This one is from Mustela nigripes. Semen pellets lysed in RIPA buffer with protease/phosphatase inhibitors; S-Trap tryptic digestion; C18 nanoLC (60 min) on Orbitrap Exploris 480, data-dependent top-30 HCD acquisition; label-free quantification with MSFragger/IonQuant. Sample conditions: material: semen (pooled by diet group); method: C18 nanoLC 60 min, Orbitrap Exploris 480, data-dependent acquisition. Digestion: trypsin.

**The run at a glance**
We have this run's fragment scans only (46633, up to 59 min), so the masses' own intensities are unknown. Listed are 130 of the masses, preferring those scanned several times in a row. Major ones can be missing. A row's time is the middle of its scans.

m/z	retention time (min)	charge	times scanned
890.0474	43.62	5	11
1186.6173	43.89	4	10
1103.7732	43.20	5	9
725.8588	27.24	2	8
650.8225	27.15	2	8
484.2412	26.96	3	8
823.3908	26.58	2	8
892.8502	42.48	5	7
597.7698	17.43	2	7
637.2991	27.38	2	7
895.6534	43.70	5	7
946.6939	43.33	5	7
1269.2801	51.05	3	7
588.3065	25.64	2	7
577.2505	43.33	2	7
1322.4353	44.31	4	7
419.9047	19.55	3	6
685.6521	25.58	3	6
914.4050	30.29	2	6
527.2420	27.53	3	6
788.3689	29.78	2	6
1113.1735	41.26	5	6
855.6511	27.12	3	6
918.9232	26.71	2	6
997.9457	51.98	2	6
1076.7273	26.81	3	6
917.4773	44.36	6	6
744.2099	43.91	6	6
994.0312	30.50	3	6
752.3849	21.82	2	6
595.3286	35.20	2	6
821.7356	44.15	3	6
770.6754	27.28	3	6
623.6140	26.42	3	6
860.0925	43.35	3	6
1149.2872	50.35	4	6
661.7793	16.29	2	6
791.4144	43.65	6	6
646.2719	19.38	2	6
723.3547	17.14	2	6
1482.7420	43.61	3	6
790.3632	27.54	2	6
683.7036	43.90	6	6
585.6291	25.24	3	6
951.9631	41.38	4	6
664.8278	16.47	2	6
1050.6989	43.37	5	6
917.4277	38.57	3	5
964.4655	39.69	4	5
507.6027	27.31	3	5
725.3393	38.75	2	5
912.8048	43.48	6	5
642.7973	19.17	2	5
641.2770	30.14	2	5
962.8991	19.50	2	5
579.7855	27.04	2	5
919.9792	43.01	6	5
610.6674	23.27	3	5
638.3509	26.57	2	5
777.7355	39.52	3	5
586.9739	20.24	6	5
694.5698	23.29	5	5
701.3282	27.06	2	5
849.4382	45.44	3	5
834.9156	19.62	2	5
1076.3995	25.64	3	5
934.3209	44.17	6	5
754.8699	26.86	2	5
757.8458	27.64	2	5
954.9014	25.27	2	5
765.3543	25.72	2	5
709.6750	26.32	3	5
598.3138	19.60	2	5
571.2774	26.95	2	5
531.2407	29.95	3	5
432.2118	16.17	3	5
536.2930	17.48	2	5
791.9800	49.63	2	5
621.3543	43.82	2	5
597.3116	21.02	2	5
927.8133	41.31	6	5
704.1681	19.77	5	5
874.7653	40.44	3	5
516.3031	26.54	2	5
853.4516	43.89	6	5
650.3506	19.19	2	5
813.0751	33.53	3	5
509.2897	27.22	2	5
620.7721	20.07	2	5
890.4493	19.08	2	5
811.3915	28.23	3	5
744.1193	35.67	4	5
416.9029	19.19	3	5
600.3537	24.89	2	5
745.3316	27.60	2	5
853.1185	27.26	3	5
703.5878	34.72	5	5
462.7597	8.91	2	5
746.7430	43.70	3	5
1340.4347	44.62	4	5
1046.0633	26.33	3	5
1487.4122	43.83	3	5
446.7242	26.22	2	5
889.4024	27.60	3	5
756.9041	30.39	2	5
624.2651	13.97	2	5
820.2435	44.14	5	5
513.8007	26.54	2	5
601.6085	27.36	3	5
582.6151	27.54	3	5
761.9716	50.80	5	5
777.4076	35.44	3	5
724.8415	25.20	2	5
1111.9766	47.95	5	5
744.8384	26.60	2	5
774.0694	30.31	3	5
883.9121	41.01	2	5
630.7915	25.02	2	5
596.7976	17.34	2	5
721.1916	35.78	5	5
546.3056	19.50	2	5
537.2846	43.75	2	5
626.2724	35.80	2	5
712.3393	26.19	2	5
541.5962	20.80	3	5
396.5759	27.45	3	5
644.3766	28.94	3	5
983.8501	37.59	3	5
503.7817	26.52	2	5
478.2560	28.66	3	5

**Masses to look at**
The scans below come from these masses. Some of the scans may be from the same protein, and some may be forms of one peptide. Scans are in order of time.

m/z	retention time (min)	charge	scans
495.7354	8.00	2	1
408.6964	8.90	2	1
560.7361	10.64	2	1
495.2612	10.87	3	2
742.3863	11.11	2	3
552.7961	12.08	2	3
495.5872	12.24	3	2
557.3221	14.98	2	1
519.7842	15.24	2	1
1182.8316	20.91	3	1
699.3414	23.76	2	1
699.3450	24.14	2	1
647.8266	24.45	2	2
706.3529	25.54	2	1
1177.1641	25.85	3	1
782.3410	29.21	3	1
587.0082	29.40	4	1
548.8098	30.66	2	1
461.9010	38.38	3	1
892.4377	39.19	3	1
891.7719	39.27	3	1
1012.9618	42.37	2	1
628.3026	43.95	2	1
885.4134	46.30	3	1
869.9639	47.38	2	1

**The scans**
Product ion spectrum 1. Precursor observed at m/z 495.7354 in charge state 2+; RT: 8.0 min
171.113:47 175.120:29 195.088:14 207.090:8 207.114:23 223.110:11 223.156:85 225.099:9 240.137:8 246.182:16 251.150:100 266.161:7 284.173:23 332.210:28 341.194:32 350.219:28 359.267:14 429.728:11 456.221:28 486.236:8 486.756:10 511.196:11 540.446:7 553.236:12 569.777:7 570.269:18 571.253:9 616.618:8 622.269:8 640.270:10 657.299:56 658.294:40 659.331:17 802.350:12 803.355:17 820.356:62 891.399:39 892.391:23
Labelled peaks:
820.36: y7
657.30: y6
171.11: b2
891.40: y8
341.19: y3
456.22: y4
284.17: y2
570.27: y5
802.35: y7-H2O
553.24: y5-NH3
640.27: y6-NH3
266.16: y2-H2O
Best candidate: VAYSNN(deam)GHK (confidence 99%)
From: Lactadherin (MFGE8, M3YWJ1, Mustela putorius)

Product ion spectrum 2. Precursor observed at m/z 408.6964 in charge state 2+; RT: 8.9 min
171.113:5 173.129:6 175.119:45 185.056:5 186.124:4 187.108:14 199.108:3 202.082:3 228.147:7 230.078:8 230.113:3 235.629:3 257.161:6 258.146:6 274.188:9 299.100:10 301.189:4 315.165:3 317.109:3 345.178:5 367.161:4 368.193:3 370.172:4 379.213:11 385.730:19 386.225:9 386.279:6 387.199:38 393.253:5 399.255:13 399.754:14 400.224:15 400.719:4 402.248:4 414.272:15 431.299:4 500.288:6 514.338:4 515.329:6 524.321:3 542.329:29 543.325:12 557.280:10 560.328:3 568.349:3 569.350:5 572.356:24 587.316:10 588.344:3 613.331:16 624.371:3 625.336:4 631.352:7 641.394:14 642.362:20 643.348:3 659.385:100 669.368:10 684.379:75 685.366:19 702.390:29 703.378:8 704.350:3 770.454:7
Labelled peaks:
175.12: y1
387.20: y3
587.32: y5
299.10: b3-H2O
230.08: b2
500.29: y4
370.17: y3-NH3
202.08: a2
317.11: b3
Best candidate: DNSIPDR (confidence 40%)
From: Lactadherin (MFGE8, M3YWJ1, Mustela putorius), if the peptide is right

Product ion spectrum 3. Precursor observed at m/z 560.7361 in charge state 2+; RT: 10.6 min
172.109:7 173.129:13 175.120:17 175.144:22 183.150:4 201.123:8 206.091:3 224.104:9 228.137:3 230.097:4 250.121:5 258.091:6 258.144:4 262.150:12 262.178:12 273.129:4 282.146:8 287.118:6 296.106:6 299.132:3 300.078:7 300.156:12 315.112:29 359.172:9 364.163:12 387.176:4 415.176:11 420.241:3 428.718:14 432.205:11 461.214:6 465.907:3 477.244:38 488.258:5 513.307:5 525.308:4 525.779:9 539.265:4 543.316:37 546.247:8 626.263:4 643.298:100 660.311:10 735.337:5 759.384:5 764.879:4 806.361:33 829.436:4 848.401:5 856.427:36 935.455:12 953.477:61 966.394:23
Labelled peaks:
643.30: y5
806.36: y6
315.11: b3
966.39: y7
175.12: y1
432.21: y3
415.18: y3-NH3
546.25: y4
287.12: a3
626.26: y5-NH3
Best candidate: GPC(cam)YPNPC(cam)R (confidence 99%)
From: Lactadherin (MFGE8, M3YWJ1, Mustela putorius)

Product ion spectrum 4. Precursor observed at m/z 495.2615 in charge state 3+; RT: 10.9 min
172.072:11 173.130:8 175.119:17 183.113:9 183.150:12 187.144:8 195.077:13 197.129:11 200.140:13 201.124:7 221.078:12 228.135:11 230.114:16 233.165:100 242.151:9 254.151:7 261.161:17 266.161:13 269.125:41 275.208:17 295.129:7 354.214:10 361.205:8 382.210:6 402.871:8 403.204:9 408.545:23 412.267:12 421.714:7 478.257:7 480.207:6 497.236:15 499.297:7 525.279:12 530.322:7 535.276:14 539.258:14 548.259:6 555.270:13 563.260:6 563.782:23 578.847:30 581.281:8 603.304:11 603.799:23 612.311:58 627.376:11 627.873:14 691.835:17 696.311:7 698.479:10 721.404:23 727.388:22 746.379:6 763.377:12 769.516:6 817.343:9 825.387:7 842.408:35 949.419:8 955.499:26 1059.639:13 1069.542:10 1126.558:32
Labelled peaks:
233.17: a2
612.31: y11++
269.13: internal-PGN
842.41: y7
1126.56: y10
955.50: y8
408.55: y11+++
603.80: y11-NH3++
563.78: y10++
727.39: y6
261.16: b2
275.21: y2
497.24: internal-PGNLD
535.28: y9++
555.27: y10-NH3++
266.16: internal-HK
200.14: internal-NL-CO
412.27: y3
172.07: internal-GN
228.14: internal-NL
603.30: y11-H2O++
1069.54: y9
478.26: y8++
499.30: y4
825.39: y7-NH3
421.71: y7++
382.21: internal-PGNL
Best candidate: IFPGNLDNNSHKK (confidence 99%)
From: Lactadherin (MFGE8, M3YWJ1, Mustela putorius)

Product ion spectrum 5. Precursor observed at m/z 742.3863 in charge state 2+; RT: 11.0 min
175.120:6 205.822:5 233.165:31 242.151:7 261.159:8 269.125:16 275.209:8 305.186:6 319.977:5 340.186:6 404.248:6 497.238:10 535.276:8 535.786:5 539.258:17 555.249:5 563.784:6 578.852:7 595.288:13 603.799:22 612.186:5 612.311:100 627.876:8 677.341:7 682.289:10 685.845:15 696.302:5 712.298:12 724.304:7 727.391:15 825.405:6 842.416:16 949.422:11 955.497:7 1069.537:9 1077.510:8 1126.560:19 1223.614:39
Same neutral mass as scan 4, in a different charge state and at about the same time. Shared peaks include that scan's y6, y7, y8, y9, y9++, y10, y10++ and y11++.
Labelled peaks:
612.31: y11++
1223.61: y11
233.17: a2
603.80: y11-NH3++
1126.56: y10
842.42: y7
269.13: internal-PGN
685.85: y12++
727.39: y6
497.24: internal-PGNLD
1069.54: y9
535.28: y9++
261.16: b2
275.21: y2
955.50: y8
563.78: y10++
Best candidate: IFPGNLDNNSHKK (confidence 99%)
From: Lactadherin (MFGE8, M3YWJ1, Mustela putorius)

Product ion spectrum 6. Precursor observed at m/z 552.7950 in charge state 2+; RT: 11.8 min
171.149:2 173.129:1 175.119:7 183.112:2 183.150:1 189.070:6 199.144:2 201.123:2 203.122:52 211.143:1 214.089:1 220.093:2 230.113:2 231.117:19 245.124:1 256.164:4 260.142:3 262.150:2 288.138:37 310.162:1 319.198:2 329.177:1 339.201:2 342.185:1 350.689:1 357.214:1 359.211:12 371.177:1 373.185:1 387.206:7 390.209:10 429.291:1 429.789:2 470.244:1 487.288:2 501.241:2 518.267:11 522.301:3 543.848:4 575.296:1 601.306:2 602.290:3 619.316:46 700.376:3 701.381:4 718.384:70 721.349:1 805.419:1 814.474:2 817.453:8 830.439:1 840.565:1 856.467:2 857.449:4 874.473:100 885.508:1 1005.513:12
Labelled peaks:
874.47: y9
718.38: y7
203.12: a2
619.32: y6
288.14: b3
231.12: b2
1005.51: y10
359.21: a4
518.27: y5
390.21: y4
817.45: y8
387.21: b4
175.12: y1
189.07: internal-MG
256.16: internal-GVV
857.45: y9-NH3
260.14: a3
700.38: y7-H2O
602.29: y6-NH3
856.47: y9-H2O
262.15: y2
501.24: y5-NH3
601.31: y6-H2O
171.15: internal-VV-CO
183.11: internal-VT-H2O
230.11: internal-TQ
201.12: internal-VT
199.14: internal-VV
245.12: y2-NH3
373.19: y4-NH3
357.21: internal-GVVT
173.13: internal-VT-CO
310.16: y6++
350.69: y7-H2O++
Best candidate: VMGVVTQGASR (confidence 99%)
From: Lactadherin (MFGE8, M3YWJ1, Mustela putorius)

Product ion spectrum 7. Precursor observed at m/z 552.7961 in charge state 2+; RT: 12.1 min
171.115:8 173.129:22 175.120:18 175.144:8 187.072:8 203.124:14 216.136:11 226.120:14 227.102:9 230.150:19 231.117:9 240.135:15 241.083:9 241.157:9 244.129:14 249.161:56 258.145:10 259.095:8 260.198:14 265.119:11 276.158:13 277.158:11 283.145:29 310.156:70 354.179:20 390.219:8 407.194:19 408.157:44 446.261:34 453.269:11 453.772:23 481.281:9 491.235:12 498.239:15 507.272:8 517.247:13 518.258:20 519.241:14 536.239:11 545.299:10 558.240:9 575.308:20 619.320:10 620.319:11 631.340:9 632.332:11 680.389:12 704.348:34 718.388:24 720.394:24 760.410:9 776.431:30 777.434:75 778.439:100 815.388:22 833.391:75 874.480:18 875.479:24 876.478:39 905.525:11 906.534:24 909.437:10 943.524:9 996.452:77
Same precursor as scan 6 and at about the same time. The peaks in common include that scan's b2, y1, y6, y7 and y9.
Labelled peaks:
718.39: y7
874.48: y9
175.12: y1
203.12: a2
619.32: y6
231.12: b2
Best candidate: VMGVVTQGASR (confidence 90%)
From: Lactadherin (MFGE8, M3YWJ1, Mustela putorius)

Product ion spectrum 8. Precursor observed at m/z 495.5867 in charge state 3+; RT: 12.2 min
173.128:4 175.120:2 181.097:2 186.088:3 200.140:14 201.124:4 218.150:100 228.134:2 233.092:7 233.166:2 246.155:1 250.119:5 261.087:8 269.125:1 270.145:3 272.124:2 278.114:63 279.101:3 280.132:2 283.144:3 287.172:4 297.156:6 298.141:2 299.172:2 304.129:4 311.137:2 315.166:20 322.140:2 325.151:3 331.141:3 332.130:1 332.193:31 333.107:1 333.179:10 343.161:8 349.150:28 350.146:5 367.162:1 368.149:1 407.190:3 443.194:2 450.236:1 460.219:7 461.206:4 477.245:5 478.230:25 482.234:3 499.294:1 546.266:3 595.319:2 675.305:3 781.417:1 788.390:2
Labelled peaks:
460.22: y4-NH3
477.25: y4
Best candidate: DVAHRNLMAMAQK (confidence 15%) / IFPGNLDNN(deam)SHKK (confidence 15%) / IFPGN(deam)LDNNSHKK (confidence 10%) / IFPGNLDN(deam)NSHKK (confidence 10%)

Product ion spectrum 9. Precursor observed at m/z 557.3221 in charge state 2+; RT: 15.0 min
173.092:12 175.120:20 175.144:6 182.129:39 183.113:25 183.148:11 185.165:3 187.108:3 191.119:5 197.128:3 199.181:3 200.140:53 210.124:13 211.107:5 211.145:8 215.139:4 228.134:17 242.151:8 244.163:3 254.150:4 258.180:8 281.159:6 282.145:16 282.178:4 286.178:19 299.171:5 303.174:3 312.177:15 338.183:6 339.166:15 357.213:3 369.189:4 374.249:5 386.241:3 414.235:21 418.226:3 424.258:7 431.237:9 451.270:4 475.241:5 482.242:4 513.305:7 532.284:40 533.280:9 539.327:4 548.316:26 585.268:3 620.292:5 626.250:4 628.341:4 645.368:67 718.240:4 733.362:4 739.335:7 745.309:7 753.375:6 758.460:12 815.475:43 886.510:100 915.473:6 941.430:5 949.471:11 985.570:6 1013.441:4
Labelled peaks:
886.51: y9
645.37: y6
200.14: a2
815.48: y8
532.28: y5
548.32: precursor-H2O++
175.12: y1
228.13: b2
282.15: b3-NH3
339.17: b4-NH3
210.12: b2-H2O
758.46: y7
431.24: y4
242.15: internal-AGI
281.16: b3-H2O
338.18: b4-H2O
985.57: y10
299.17: b3
211.11: b2-NH3
451.27: b5-H2O
215.14: internal-IT
628.34: y6-NH3
197.13: internal-IT-H2O
303.17: y3
Best candidate: QVAGIITQGAR (confidence 99%)
From: Lactadherin (MFGE8, M3YWJ1, Mustela putorius)

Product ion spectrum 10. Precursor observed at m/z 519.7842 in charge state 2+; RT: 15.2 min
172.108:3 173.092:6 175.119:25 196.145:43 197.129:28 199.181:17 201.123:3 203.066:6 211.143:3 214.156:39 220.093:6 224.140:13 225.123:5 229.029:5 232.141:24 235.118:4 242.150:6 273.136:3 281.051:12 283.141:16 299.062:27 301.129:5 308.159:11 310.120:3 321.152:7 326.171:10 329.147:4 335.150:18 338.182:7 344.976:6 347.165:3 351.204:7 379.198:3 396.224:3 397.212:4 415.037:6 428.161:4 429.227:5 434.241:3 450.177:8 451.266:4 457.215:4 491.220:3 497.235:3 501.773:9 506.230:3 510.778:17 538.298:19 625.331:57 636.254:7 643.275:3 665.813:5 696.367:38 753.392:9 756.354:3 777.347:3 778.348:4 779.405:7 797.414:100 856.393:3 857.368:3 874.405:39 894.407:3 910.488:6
Labelled peaks:
797.41: y7
625.33: y5
214.16: a2
696.37: y6
175.12: y1
538.30: y4
510.78: precursor-H2O++
224.14: b2-H2O
326.17: b3-NH3
321.15: y2-NH3
779.41: y7-H2O
338.18: y2
242.15: b2
173.09: internal-TA
225.12: b2-NH3
451.27: y3
397.21: b4-NH3
396.22: b4-H2O
434.24: y3-NH3
201.12: internal-SI
Best candidate: QITASSIYR (confidence 99%)
From: Lactadherin (MFGE8, M3YWJ1, Mustela putorius)

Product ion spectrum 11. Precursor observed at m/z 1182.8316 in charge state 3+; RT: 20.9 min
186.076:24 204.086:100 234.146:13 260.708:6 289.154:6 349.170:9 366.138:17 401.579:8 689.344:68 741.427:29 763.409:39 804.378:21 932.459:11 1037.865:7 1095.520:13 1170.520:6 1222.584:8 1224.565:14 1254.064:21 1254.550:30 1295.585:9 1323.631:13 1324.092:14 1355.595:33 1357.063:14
Labelled peaks:
204.09: ox HexNAc
689.34: y7
1355.60: Y1++
186.08: ox HexNAc-H2O
1254.06: Y0++
804.38: y8
366.14: ox HexHexNAc
1224.57: y11
1095.52: y10
1323.63: y12
234.15: y2
932.46: y9
349.17: y3
Best candidate: VAYSNDSM(ox)NWVEYKDPGSVDSK with an N-glycan of about 1038 Da, composition not settled, taking the precursor as the M+1 isotope peak (confidence 90%)
From: Lactadherin (MFGE8, M3YWJ1, Mustela putorius)

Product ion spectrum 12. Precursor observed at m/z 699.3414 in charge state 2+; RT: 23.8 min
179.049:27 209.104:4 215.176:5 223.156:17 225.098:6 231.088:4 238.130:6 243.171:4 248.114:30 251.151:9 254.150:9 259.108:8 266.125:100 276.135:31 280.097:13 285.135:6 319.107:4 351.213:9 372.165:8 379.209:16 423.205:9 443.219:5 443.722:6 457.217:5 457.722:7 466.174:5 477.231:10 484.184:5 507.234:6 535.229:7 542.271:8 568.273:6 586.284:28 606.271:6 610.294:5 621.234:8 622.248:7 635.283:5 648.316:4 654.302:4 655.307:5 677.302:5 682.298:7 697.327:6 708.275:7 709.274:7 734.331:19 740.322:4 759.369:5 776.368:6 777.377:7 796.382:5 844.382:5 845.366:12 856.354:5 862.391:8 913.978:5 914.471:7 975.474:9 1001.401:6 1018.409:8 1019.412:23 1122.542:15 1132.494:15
Labelled peaks:
276.14: b2
734.33: y8
1122.54: y11
845.37: y9-NH3
477.23: y5
975.47: y10
423.21: b3
862.39: y9
259.11: b2-NH3
606.27: y6
844.38: y9-H2O
677.30: y7
Best candidate: FQFIQGAEGTGDK (confidence 99%)
From: Lactadherin (MFGE8, M3YWJ1, Mustela putorius)

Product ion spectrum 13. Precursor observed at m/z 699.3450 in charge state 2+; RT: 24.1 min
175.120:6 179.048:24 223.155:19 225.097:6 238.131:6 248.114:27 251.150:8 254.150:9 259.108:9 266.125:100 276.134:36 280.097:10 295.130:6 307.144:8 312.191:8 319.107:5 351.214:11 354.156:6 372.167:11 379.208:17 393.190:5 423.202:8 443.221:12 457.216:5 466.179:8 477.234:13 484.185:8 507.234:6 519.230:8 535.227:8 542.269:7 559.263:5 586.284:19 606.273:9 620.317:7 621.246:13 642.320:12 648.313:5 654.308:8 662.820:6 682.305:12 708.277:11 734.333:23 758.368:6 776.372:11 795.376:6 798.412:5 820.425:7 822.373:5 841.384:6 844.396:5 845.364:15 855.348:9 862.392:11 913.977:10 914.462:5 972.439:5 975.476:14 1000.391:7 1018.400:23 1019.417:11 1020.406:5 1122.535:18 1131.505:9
Same precursor as scan 12 and at about the same time. Shared peaks include that scan's b2, b3, y5, y6, y8, y9, y10 and y11.
Labelled peaks:
276.13: b2
734.33: y8
1122.54: y11
845.36: y9-NH3
975.48: y10
477.23: y5
862.39: y9
606.27: y6
259.11: b2-NH3
423.20: b3
295.13: y6-NH3++
Best candidate: FQFIQGAEGTGDK (confidence 90%)
From: Lactadherin (MFGE8, M3YWJ1, Mustela putorius)

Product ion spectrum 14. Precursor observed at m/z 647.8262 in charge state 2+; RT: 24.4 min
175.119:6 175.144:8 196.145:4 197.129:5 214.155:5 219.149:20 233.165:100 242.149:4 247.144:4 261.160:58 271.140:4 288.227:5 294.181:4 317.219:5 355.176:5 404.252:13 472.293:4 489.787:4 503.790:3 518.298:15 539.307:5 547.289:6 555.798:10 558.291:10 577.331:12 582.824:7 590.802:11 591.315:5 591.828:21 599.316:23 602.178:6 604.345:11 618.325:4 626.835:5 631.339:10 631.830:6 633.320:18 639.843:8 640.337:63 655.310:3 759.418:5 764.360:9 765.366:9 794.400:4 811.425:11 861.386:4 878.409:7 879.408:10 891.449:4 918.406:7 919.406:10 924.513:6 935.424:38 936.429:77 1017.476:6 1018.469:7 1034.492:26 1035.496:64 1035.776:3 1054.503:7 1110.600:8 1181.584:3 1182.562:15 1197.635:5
Labelled peaks:
233.17: a2
261.16: b2
935.42: y9
1034.49: y10
633.32: y6
518.30: y5
404.25: y4
764.36: y7
878.41: y8
918.41: y9-NH3
1017.48: y10-NH3
317.22: y3
271.14: internal-VGN
861.39: y8-NH3
Best candidate: IFVGNMDNSGLK (confidence 99%)
From: Lactadherin (MFGE8, M3YWJ1, Mustela putorius)

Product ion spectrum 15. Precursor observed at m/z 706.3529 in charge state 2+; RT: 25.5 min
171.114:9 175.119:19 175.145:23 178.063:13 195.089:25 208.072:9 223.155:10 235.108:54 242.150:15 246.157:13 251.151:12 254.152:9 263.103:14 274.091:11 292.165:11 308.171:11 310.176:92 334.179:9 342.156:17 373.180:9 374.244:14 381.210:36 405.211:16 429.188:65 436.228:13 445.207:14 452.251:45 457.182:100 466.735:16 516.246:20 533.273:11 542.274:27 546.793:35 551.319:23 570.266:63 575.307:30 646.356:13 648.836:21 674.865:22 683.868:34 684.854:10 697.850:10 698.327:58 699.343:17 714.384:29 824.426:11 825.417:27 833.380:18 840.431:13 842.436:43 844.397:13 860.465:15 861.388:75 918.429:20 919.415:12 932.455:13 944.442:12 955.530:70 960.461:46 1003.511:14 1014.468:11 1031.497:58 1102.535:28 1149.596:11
Labelled peaks:
457.18: b4
310.18: y2
861.39: b7
955.53: y8
429.19: a4
570.27: b5
1031.50: b9
698.33: b6
235.11: a2
960.46: b8
452.25: y4
842.44: y7
381.21: y3
546.79: y9++
575.31: y10++
714.38: y6
1102.54: b10
825.42: y7-NH3
542.27: a5
195.09: internal-GH
551.32: y5
648.84: y11++
516.25: b9++
342.16: internal-FGH
405.21: internal-IQY
242.15: internal-IQ
263.10: b2
436.23: internal-GHIQ
251.15: internal-HI
1149.60: y10
308.17: internal-GHI
1014.47: b9-NH3
292.17: y2-H2O
697.85: precursor-NH3++
223.16: internal-HI-CO
171.11: internal-VA
Best candidate: DFGHIQYVAAYK (confidence 99%)
From: Lactadherin (MFGE8, M3YWJ1, Mustela putorius)

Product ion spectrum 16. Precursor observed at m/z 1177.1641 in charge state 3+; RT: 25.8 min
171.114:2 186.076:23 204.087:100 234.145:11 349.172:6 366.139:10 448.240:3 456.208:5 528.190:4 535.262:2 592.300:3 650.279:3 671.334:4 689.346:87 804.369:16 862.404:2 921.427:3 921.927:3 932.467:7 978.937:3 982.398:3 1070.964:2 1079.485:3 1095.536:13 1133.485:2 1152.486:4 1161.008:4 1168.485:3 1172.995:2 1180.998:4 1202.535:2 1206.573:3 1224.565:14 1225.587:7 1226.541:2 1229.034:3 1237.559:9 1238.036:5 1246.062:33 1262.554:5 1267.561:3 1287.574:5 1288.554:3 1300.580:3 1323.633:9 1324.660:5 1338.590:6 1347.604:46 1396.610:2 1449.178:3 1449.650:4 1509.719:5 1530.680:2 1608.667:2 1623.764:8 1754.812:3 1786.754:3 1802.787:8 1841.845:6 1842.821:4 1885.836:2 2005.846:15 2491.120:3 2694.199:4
Labelled peaks:
204.09: ox HexNAc
689.35: y7
1347.60: Y1++
1246.06: Y0++
186.08: ox HexNAc-H2O
804.37: y8
1224.57: y11
1095.54: y10
234.15: y2
366.14: ox HexHexNAc
1323.63: y12
1802.79: b15
1623.76: y14
932.47: y9
349.17: y3
1841.85: y16
456.21: internal-PGSVD
1509.72: y13
1152.49: y20-NH3++
528.19: ox Hex2HexNAc
671.33: y7-H2O
2694.20: Y1
1161.01: y20++
921.93: y16++ iso1
1206.57: y11-H2O
1168.49: b10
1079.49: y19++
2491.12: Y0
448.24: y4
592.30: y6
978.94: b17++
650.28: b6
1267.56: b11
1754.81: y15
982.40: b9
921.43: y16++
1396.61: b12
535.26: b5
1070.96: y19-NH3++
1173.00: b21++
171.11: b2
Best candidate: VAYSNDSMNWVEYKDPGSVDSK plus an N-glycan near 1038 Da; its composition is open (confidence 90%)
From: Lactadherin (MFGE8, M3YWJ1, Mustela putorius)

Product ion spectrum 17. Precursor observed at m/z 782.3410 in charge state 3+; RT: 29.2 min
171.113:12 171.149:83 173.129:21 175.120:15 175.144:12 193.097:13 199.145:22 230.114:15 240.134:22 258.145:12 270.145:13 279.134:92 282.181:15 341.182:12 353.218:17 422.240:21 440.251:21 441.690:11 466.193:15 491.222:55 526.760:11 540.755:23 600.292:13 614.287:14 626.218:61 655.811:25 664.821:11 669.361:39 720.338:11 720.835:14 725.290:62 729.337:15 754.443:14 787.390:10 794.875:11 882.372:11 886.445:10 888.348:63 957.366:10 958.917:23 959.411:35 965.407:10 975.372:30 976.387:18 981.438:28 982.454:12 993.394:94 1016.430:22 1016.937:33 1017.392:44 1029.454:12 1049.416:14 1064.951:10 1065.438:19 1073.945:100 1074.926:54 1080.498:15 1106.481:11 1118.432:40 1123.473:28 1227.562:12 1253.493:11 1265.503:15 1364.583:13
Labelled peaks:
1073.95: y17++
171.15: a2
888.35: y6
725.29: y5
626.22: y4
491.22: b9++
1017.39: y7
1118.43: y8
959.41: y15++ iso1
1016.94: y16++ iso1
981.44: b9
1123.47: y18++
655.81: b12-H2O++
958.92: y15++
540.76: b10++
199.15: b2
1016.43: y16++
1065.44: y17-NH3++
1265.50: y9
466.19: y3
1080.50: b10
175.12: y1
729.34: b13++
614.29: b11++
720.84: b13-NH3++
1364.58: y10
1227.56: b11
664.82: b12++
720.34: b13-H2O++
1064.95: y17-H2O++
Best candidate: VVDDSHRGDVFTEYVC(cam)MC(cam)R (confidence 99%)
From: Lactadherin (MFGE8, M3YWJ1, Mustela putorius)

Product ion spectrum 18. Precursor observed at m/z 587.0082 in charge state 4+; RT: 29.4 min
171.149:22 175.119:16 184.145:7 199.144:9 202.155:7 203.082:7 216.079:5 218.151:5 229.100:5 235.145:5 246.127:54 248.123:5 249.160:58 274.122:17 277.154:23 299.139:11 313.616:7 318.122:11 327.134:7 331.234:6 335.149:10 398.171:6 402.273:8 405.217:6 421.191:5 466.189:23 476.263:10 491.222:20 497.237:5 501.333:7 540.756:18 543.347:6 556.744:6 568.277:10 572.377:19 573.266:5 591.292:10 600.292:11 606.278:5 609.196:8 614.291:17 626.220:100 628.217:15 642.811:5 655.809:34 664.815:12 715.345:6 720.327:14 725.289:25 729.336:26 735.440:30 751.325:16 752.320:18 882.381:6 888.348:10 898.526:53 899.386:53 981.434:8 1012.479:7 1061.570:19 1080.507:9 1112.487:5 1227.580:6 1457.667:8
The same neutral mass as scan 17, at another charge and at about the same time. The peaks in common include scan 17's b11++, b12++, b13++, y1, y3, y4, y5 and y6.
Labelled peaks:
626.22: y4
655.81: b12-H2O++
729.34: b13++
725.29: y5
466.19: y3
171.15: a2
491.22: b9++
540.76: b10++
614.29: b11++
175.12: y1
720.33: b13-H2O++
664.82: b12++
318.12: y2-NH3
335.15: y2
888.35: y6
199.14: b2
1080.51: b10
1457.67: b13
609.20: y4-NH3
981.43: b9
313.62: y4++
1227.58: b11
Best candidate: VVDDSHRGDVFTEYVC(cam)MC(cam)R (confidence 99%)
From: Lactadherin (MFGE8, M3YWJ1, Mustela putorius)
Apparently also in the isolation window: IYYYAVAIAK, 2+, precursor 587.83. Ions: y2 218.15, b2 277.15, y3 331.23, y4 402.27, y6 572.38, y7 735.44, y9 1061.57

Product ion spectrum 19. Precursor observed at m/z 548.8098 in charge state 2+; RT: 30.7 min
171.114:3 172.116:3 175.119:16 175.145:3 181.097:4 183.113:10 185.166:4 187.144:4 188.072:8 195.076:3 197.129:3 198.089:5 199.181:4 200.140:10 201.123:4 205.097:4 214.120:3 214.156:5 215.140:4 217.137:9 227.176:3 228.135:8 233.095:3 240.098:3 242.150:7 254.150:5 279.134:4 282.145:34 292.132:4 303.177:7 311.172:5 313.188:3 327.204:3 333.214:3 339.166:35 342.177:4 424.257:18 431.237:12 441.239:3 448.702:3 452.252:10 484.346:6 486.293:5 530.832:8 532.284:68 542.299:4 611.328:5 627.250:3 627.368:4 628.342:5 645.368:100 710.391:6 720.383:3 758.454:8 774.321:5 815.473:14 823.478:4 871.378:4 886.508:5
Compared with scan 9, this peptide measures about 17.02 Da lighter. Shared peaks include that scan's y1, y3, y4, y5, y6, y7, y8 and y9. Shifted by that mass: scan 9's b3 to 282.15.
Labelled peaks:
645.37: y6
532.28: y5
339.17: b4
282.15: b3
424.26: a5
175.12: y1
815.47: y8
431.24: y4
452.25: b5
183.11: a2
758.45: y7
228.14: internal-VAG
303.18: y3
242.15: internal-AGI
311.17: a4
254.15: a3
886.51: y9
628.34: y6-NH3
199.18: internal-II-CO
187.14: internal-IT-CO
215.14: internal-IT
197.13: internal-IT-H2O
171.11: internal-VA
227.18: internal-II
Best candidate: (pyro)-QVAGIITQGAR (confidence 99%)
From: Lactadherin (MFGE8, M3YWJ1, Mustela putorius)

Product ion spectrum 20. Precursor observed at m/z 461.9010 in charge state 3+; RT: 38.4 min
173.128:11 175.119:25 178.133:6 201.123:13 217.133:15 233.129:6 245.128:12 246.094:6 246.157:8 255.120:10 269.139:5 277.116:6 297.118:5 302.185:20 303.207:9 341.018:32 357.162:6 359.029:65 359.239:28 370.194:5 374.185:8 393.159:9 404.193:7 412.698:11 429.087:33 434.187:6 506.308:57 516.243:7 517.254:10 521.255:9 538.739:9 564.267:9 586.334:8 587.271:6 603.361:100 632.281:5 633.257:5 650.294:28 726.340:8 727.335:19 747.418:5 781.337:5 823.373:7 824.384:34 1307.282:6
Labelled peaks:
603.36: y5
506.31: y4
650.29: b5
359.24: y3
175.12: y1
302.19: y5++
217.13: internal-PF-CO
245.13: internal-PF
393.16: internal-NMF
521.26: b4
246.16: y2
586.33: y5-NH3
374.19: b3
277.12: internal-FE
357.16: b3-NH3
781.34: b6
632.28: b5-H2O
Best candidate: KNMFEMPFLAR (confidence 99%)
From: Lactadherin (MFGE8, M3YWJ1, Mustela putorius)

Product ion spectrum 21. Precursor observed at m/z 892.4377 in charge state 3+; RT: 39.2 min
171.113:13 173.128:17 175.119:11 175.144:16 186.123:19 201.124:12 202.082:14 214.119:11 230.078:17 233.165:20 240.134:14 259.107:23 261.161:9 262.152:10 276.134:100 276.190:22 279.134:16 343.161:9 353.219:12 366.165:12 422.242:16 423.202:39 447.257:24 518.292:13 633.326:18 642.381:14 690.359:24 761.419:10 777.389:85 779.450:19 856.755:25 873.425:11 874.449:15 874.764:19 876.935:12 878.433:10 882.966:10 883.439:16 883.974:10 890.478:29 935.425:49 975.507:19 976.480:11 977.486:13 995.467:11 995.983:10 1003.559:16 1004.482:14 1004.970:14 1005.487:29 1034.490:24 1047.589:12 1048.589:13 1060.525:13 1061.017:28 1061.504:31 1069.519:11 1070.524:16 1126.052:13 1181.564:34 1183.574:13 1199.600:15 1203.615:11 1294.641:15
Labelled peaks:
276.13: b2
935.43: y9
423.20: b3
1181.56: y11
1061.50: b10-H2O
1005.49: y20++
1061.02: y21-NH3++
1034.49: y10
259.11: b2-NH3
633.33: y6
1294.64: y12
1199.60: y23++
1060.53: y21-H2O++
518.29: y5
1126.05: y22++
876.94: y17++
1069.52: y21++
Best candidate: FQFIQGAEGTGDKIFVGNMDNSGLK isolated at M+2 (confidence 90%)
From: Lactadherin (MFGE8, M3YWJ1, Mustela putorius)

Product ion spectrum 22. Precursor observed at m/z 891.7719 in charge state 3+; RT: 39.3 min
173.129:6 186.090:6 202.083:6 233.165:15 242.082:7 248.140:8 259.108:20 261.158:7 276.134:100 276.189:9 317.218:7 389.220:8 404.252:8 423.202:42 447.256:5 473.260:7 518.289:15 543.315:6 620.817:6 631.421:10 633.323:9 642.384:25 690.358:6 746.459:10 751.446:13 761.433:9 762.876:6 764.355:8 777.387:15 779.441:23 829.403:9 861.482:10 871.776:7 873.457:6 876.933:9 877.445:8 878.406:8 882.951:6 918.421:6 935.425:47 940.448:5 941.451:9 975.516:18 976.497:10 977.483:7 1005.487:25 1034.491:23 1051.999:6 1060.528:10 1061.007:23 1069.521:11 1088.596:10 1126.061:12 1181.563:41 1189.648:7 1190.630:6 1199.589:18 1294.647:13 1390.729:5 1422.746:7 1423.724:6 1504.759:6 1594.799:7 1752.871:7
Compared with scan 13, this peptide measures about 1275.62 Da heavier. Shared peaks include scan 13's b2 and b3. Moved by the same mass: that scan's y5 to 1752.87 (y17 here).
Labelled peaks:
276.13: b2
935.43: y9
423.20: b3
1181.56: y11
1005.49: y20++
1061.01: y21-NH3++
1034.49: y10
259.11: b2-NH3
1199.59: y23++
518.29: y5
233.17: internal-FI-CO
1294.65: y12
1126.06: y22++
1069.52: y21++
876.93: y17++
633.32: y6
941.45: y18++
404.25: y4
878.41: y8
389.22: internal-QFI
248.14: a2
764.36: y7
1422.75: y13
317.22: y3
1594.80: y15
261.16: internal-FI
1752.87: y17
202.08: internal-NS
Best candidate: FQFIQGAEGTGDKIFVGNMDNSGLK (confidence 99%)
From: Lactadherin (MFGE8, M3YWJ1, Mustela putorius)

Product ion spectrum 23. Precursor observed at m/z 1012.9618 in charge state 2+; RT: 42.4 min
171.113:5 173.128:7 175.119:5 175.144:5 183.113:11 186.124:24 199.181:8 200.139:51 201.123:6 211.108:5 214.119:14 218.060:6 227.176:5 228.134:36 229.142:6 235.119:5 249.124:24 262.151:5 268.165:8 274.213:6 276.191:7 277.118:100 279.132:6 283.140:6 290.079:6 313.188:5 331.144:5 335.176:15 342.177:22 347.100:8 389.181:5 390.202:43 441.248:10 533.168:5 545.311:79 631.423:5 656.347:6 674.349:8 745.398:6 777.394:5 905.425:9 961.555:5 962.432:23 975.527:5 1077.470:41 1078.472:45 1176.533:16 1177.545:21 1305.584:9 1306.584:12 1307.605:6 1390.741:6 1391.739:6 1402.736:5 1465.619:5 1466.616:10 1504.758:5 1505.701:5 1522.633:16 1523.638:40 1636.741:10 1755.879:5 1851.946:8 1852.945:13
Labelled peaks:
277.12: b2
545.31: y5
1078.47: y10 iso1
390.20: b3
1077.47: y10
249.12: a2
962.43: y9
1177.55: y11 iso1
1522.63: y14
1176.53: y11
335.18: y3
1306.58: y12 iso1
1305.58: y12
905.43: y8
199.18: internal-LL-CO
347.10: internal-GC(cam)E
674.35: y6
268.17: internal-PLG
290.08: internal-C(cam)E
218.06: internal-GC(cam)
656.35: y6-H2O
745.40: y7
1465.62: y13
331.14: internal-LGC(cam)
171.11: internal-LG
227.18: internal-LL
Best candidate: FELLGC(cam)EVN(deam)GC(cam)AEPLGMK (confidence 99%)
From: Lactadherin (MFGE8, M3YWJ1, Mustela putorius)

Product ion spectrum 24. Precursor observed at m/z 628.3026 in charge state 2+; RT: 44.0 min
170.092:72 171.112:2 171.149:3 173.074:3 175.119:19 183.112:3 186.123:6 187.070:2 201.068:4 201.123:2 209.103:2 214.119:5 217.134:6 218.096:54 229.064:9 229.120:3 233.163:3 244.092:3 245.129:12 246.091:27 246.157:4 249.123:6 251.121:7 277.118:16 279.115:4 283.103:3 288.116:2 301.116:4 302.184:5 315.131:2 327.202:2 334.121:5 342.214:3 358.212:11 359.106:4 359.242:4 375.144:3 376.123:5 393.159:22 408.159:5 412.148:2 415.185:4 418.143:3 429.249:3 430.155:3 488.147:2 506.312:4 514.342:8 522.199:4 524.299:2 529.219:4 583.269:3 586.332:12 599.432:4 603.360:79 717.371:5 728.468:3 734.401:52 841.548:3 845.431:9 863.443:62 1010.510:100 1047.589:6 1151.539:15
Compared with scan 20, the neutral mass is about 128.09 Da lighter. Recurring here: that scan's y1, y2, y3, y4, y5 and y5++. Moved by the same mass: that scan's b3 to 246.09 (b2 here), b4 to 393.16 (b3 here), b5 to 522.20 (b4 here).
Labelled peaks:
1010.51: y8
603.36: y5
863.44: y7
218.10: a2
734.40: y6
246.09: b2
393.16: b3
175.12: y1
277.12: internal-FE
586.33: y5-NH3
245.13: internal-PF
358.21: internal-PFL
845.43: y7-H2O
229.06: b2-NH3
251.12: internal-MF-CO
217.13: internal-PF-CO
249.12: internal-FE-CO
408.16: internal-MFE
302.18: y5++
717.37: y6-NH3
522.20: b4
246.16: y2
279.12: internal-MF
506.31: y4
359.24: y3
375.14: b3-H2O
429.25: internal-PFLA
342.21: y3-NH3
Best candidate: NMFEMPFLAR (confidence 99%)
From: Lactadherin (MFGE8, M3YWJ1, Mustela putorius)

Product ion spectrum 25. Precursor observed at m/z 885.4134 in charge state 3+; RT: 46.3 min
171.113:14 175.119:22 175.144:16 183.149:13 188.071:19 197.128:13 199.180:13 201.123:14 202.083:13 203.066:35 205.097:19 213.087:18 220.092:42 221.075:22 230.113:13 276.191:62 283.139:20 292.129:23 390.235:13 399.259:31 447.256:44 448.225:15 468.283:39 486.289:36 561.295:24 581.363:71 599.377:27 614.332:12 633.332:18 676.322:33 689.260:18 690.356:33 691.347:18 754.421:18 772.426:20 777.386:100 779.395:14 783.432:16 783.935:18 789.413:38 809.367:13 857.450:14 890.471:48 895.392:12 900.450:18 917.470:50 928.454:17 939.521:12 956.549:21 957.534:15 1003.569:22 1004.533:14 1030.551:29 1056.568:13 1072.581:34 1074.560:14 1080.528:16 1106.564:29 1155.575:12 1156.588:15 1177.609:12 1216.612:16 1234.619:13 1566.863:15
Labelled peaks:
917.47: y8
789.41: y7
676.32: y6
1030.55: y9
561.30: y5
175.12: y1
900.45: y8-NH3
1216.61: y10
Best candidate: FN(deam)AWTAQTNDASEWLQIDLGSER isolated at M+1 (confidence 45%) / FNAWTAQTN(deam)DASEWLQIDLGSER isolated at M+1 (confidence 25%) / FNAWTAQTNDASEWLQIDLGSER isolated at M+2 (confidence 15%) / FNAWTAQ(deam)TNDASEWLQIDLGSER isolated at M+1 (confidence 5%)
From: Lactadherin (MFGE8, M3YWJ1, Mustela putorius)

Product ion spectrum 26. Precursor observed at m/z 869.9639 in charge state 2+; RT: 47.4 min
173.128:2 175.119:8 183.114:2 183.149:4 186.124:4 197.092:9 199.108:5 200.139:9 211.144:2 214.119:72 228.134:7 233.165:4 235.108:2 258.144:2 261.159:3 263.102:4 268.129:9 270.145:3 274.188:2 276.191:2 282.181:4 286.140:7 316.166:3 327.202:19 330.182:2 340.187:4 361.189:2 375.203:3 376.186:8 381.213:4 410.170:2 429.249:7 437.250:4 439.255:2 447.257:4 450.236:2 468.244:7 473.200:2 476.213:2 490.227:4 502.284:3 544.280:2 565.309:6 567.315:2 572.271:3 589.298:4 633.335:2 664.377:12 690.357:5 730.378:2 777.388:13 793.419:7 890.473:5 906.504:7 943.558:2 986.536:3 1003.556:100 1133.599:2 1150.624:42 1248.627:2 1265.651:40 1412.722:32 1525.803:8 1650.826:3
Labelled peaks:
1003.56: y8
214.12: b2
1150.62: y9
1265.65: y10
1412.72: y11
327.20: b3
664.38: y5
197.09: b2-NH3
200.14: internal-NL-CO
376.19: internal-LFD
175.12: y1
1525.80: y12
793.42: y6
906.50: y7
228.13: internal-NL
565.31: y4
186.12: a2
263.10: internal-FD
233.17: internal-LF-CO
340.19: internal-PLE
490.23: internal-NLFD
437.25: y3
183.15: internal-PL-CO
589.30: b5
375.20: internal-NLF
502.28: y8++
986.54: y8-NH3
261.16: internal-LF
572.27: b5-NH3
274.19: y2
211.14: internal-PL
1248.63: y10-NH3
439.26: internal-PLEV
410.17: internal-FDF
567.32: internal-PLEVQ
730.38: internal-PLEVQY
633.34: y10++
235.11: internal-FD-CO
1133.60: y9-NH3
Best candidate: VNLFDFPLEVQYVR (confidence 99%)
From: Lactadherin (MFGE8, M3YWJ1, Mustela putorius)

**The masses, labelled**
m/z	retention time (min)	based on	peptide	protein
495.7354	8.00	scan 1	VAYSNN(deam)GHK	MFGE8
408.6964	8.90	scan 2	DNSIPDR (only a guess)	MFGE8, if the peptide is right
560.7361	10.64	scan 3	GPC(cam)YPNPC(cam)R	MFGE8
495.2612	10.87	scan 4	IFPGNLDNNSHKK	MFGE8
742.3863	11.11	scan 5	IFPGNLDNNSHKK	MFGE8
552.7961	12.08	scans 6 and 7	VMGVVTQGASR	MFGE8
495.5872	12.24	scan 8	DVAHRNLMAMAQK (only a guess)	-
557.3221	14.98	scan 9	QVAGIITQGAR	MFGE8
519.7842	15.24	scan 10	QITASSIYR	MFGE8
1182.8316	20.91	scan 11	VAYSNDSM(ox)NWVEYKDPGSVDSK, glycosylated (about 1038 Da of glycan, composition uncertain), taking the precursor as the M+1 isotope peak	MFGE8
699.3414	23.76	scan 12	FQFIQGAEGTGDK	MFGE8
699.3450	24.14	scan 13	FQFIQGAEGTGDK	MFGE8
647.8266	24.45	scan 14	IFVGNMDNSGLK	MFGE8
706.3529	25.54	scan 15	DFGHIQYVAAYK	MFGE8
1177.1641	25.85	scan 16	VAYSNDSMNWVEYKDPGSVDSK, glycosylated (about 1038 Da of glycan, composition uncertain)	MFGE8
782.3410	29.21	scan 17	VVDDSHRGDVFTEYVC(cam)MC(cam)R	MFGE8
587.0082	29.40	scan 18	VVDDSHRGDVFTEYVC(cam)MC(cam)R	MFGE8
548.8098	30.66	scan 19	(pyro)-QVAGIITQGAR	MFGE8
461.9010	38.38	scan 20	KNMFEMPFLAR	MFGE8
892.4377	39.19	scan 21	FQFIQGAEGTGDKIFVGNMDNSGLK isolated at M+2	MFGE8
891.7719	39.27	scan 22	FQFIQGAEGTGDKIFVGNMDNSGLK	MFGE8
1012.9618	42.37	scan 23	FELLGC(cam)EVN(deam)GC(cam)AEPLGMK	MFGE8
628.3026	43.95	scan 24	NMFEMPFLAR	MFGE8
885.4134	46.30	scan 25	FN(deam)AWTAQTNDASEWLQIDLGSER isolated at M+1 (uncertain)	MFGE8
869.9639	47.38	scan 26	VNLFDFPLEVQYVR	MFGE8

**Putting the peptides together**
- Scans 1, 3, 4, 5, 6, 7, 9, 10, 11, 12, 13, 14, 15, 16, 17, 18, 19, 20, 21, 22, 23, 24, 25 and 26: 17 peptides of Lactadherin (MFGE8, M3YWJ1, Mustela putorius). These scans cover residues 107-115, 122-140, 220-230, 242-289, 303-320, 328-336 and 358-448 of its 470 residues. Scan 2 may belong here too.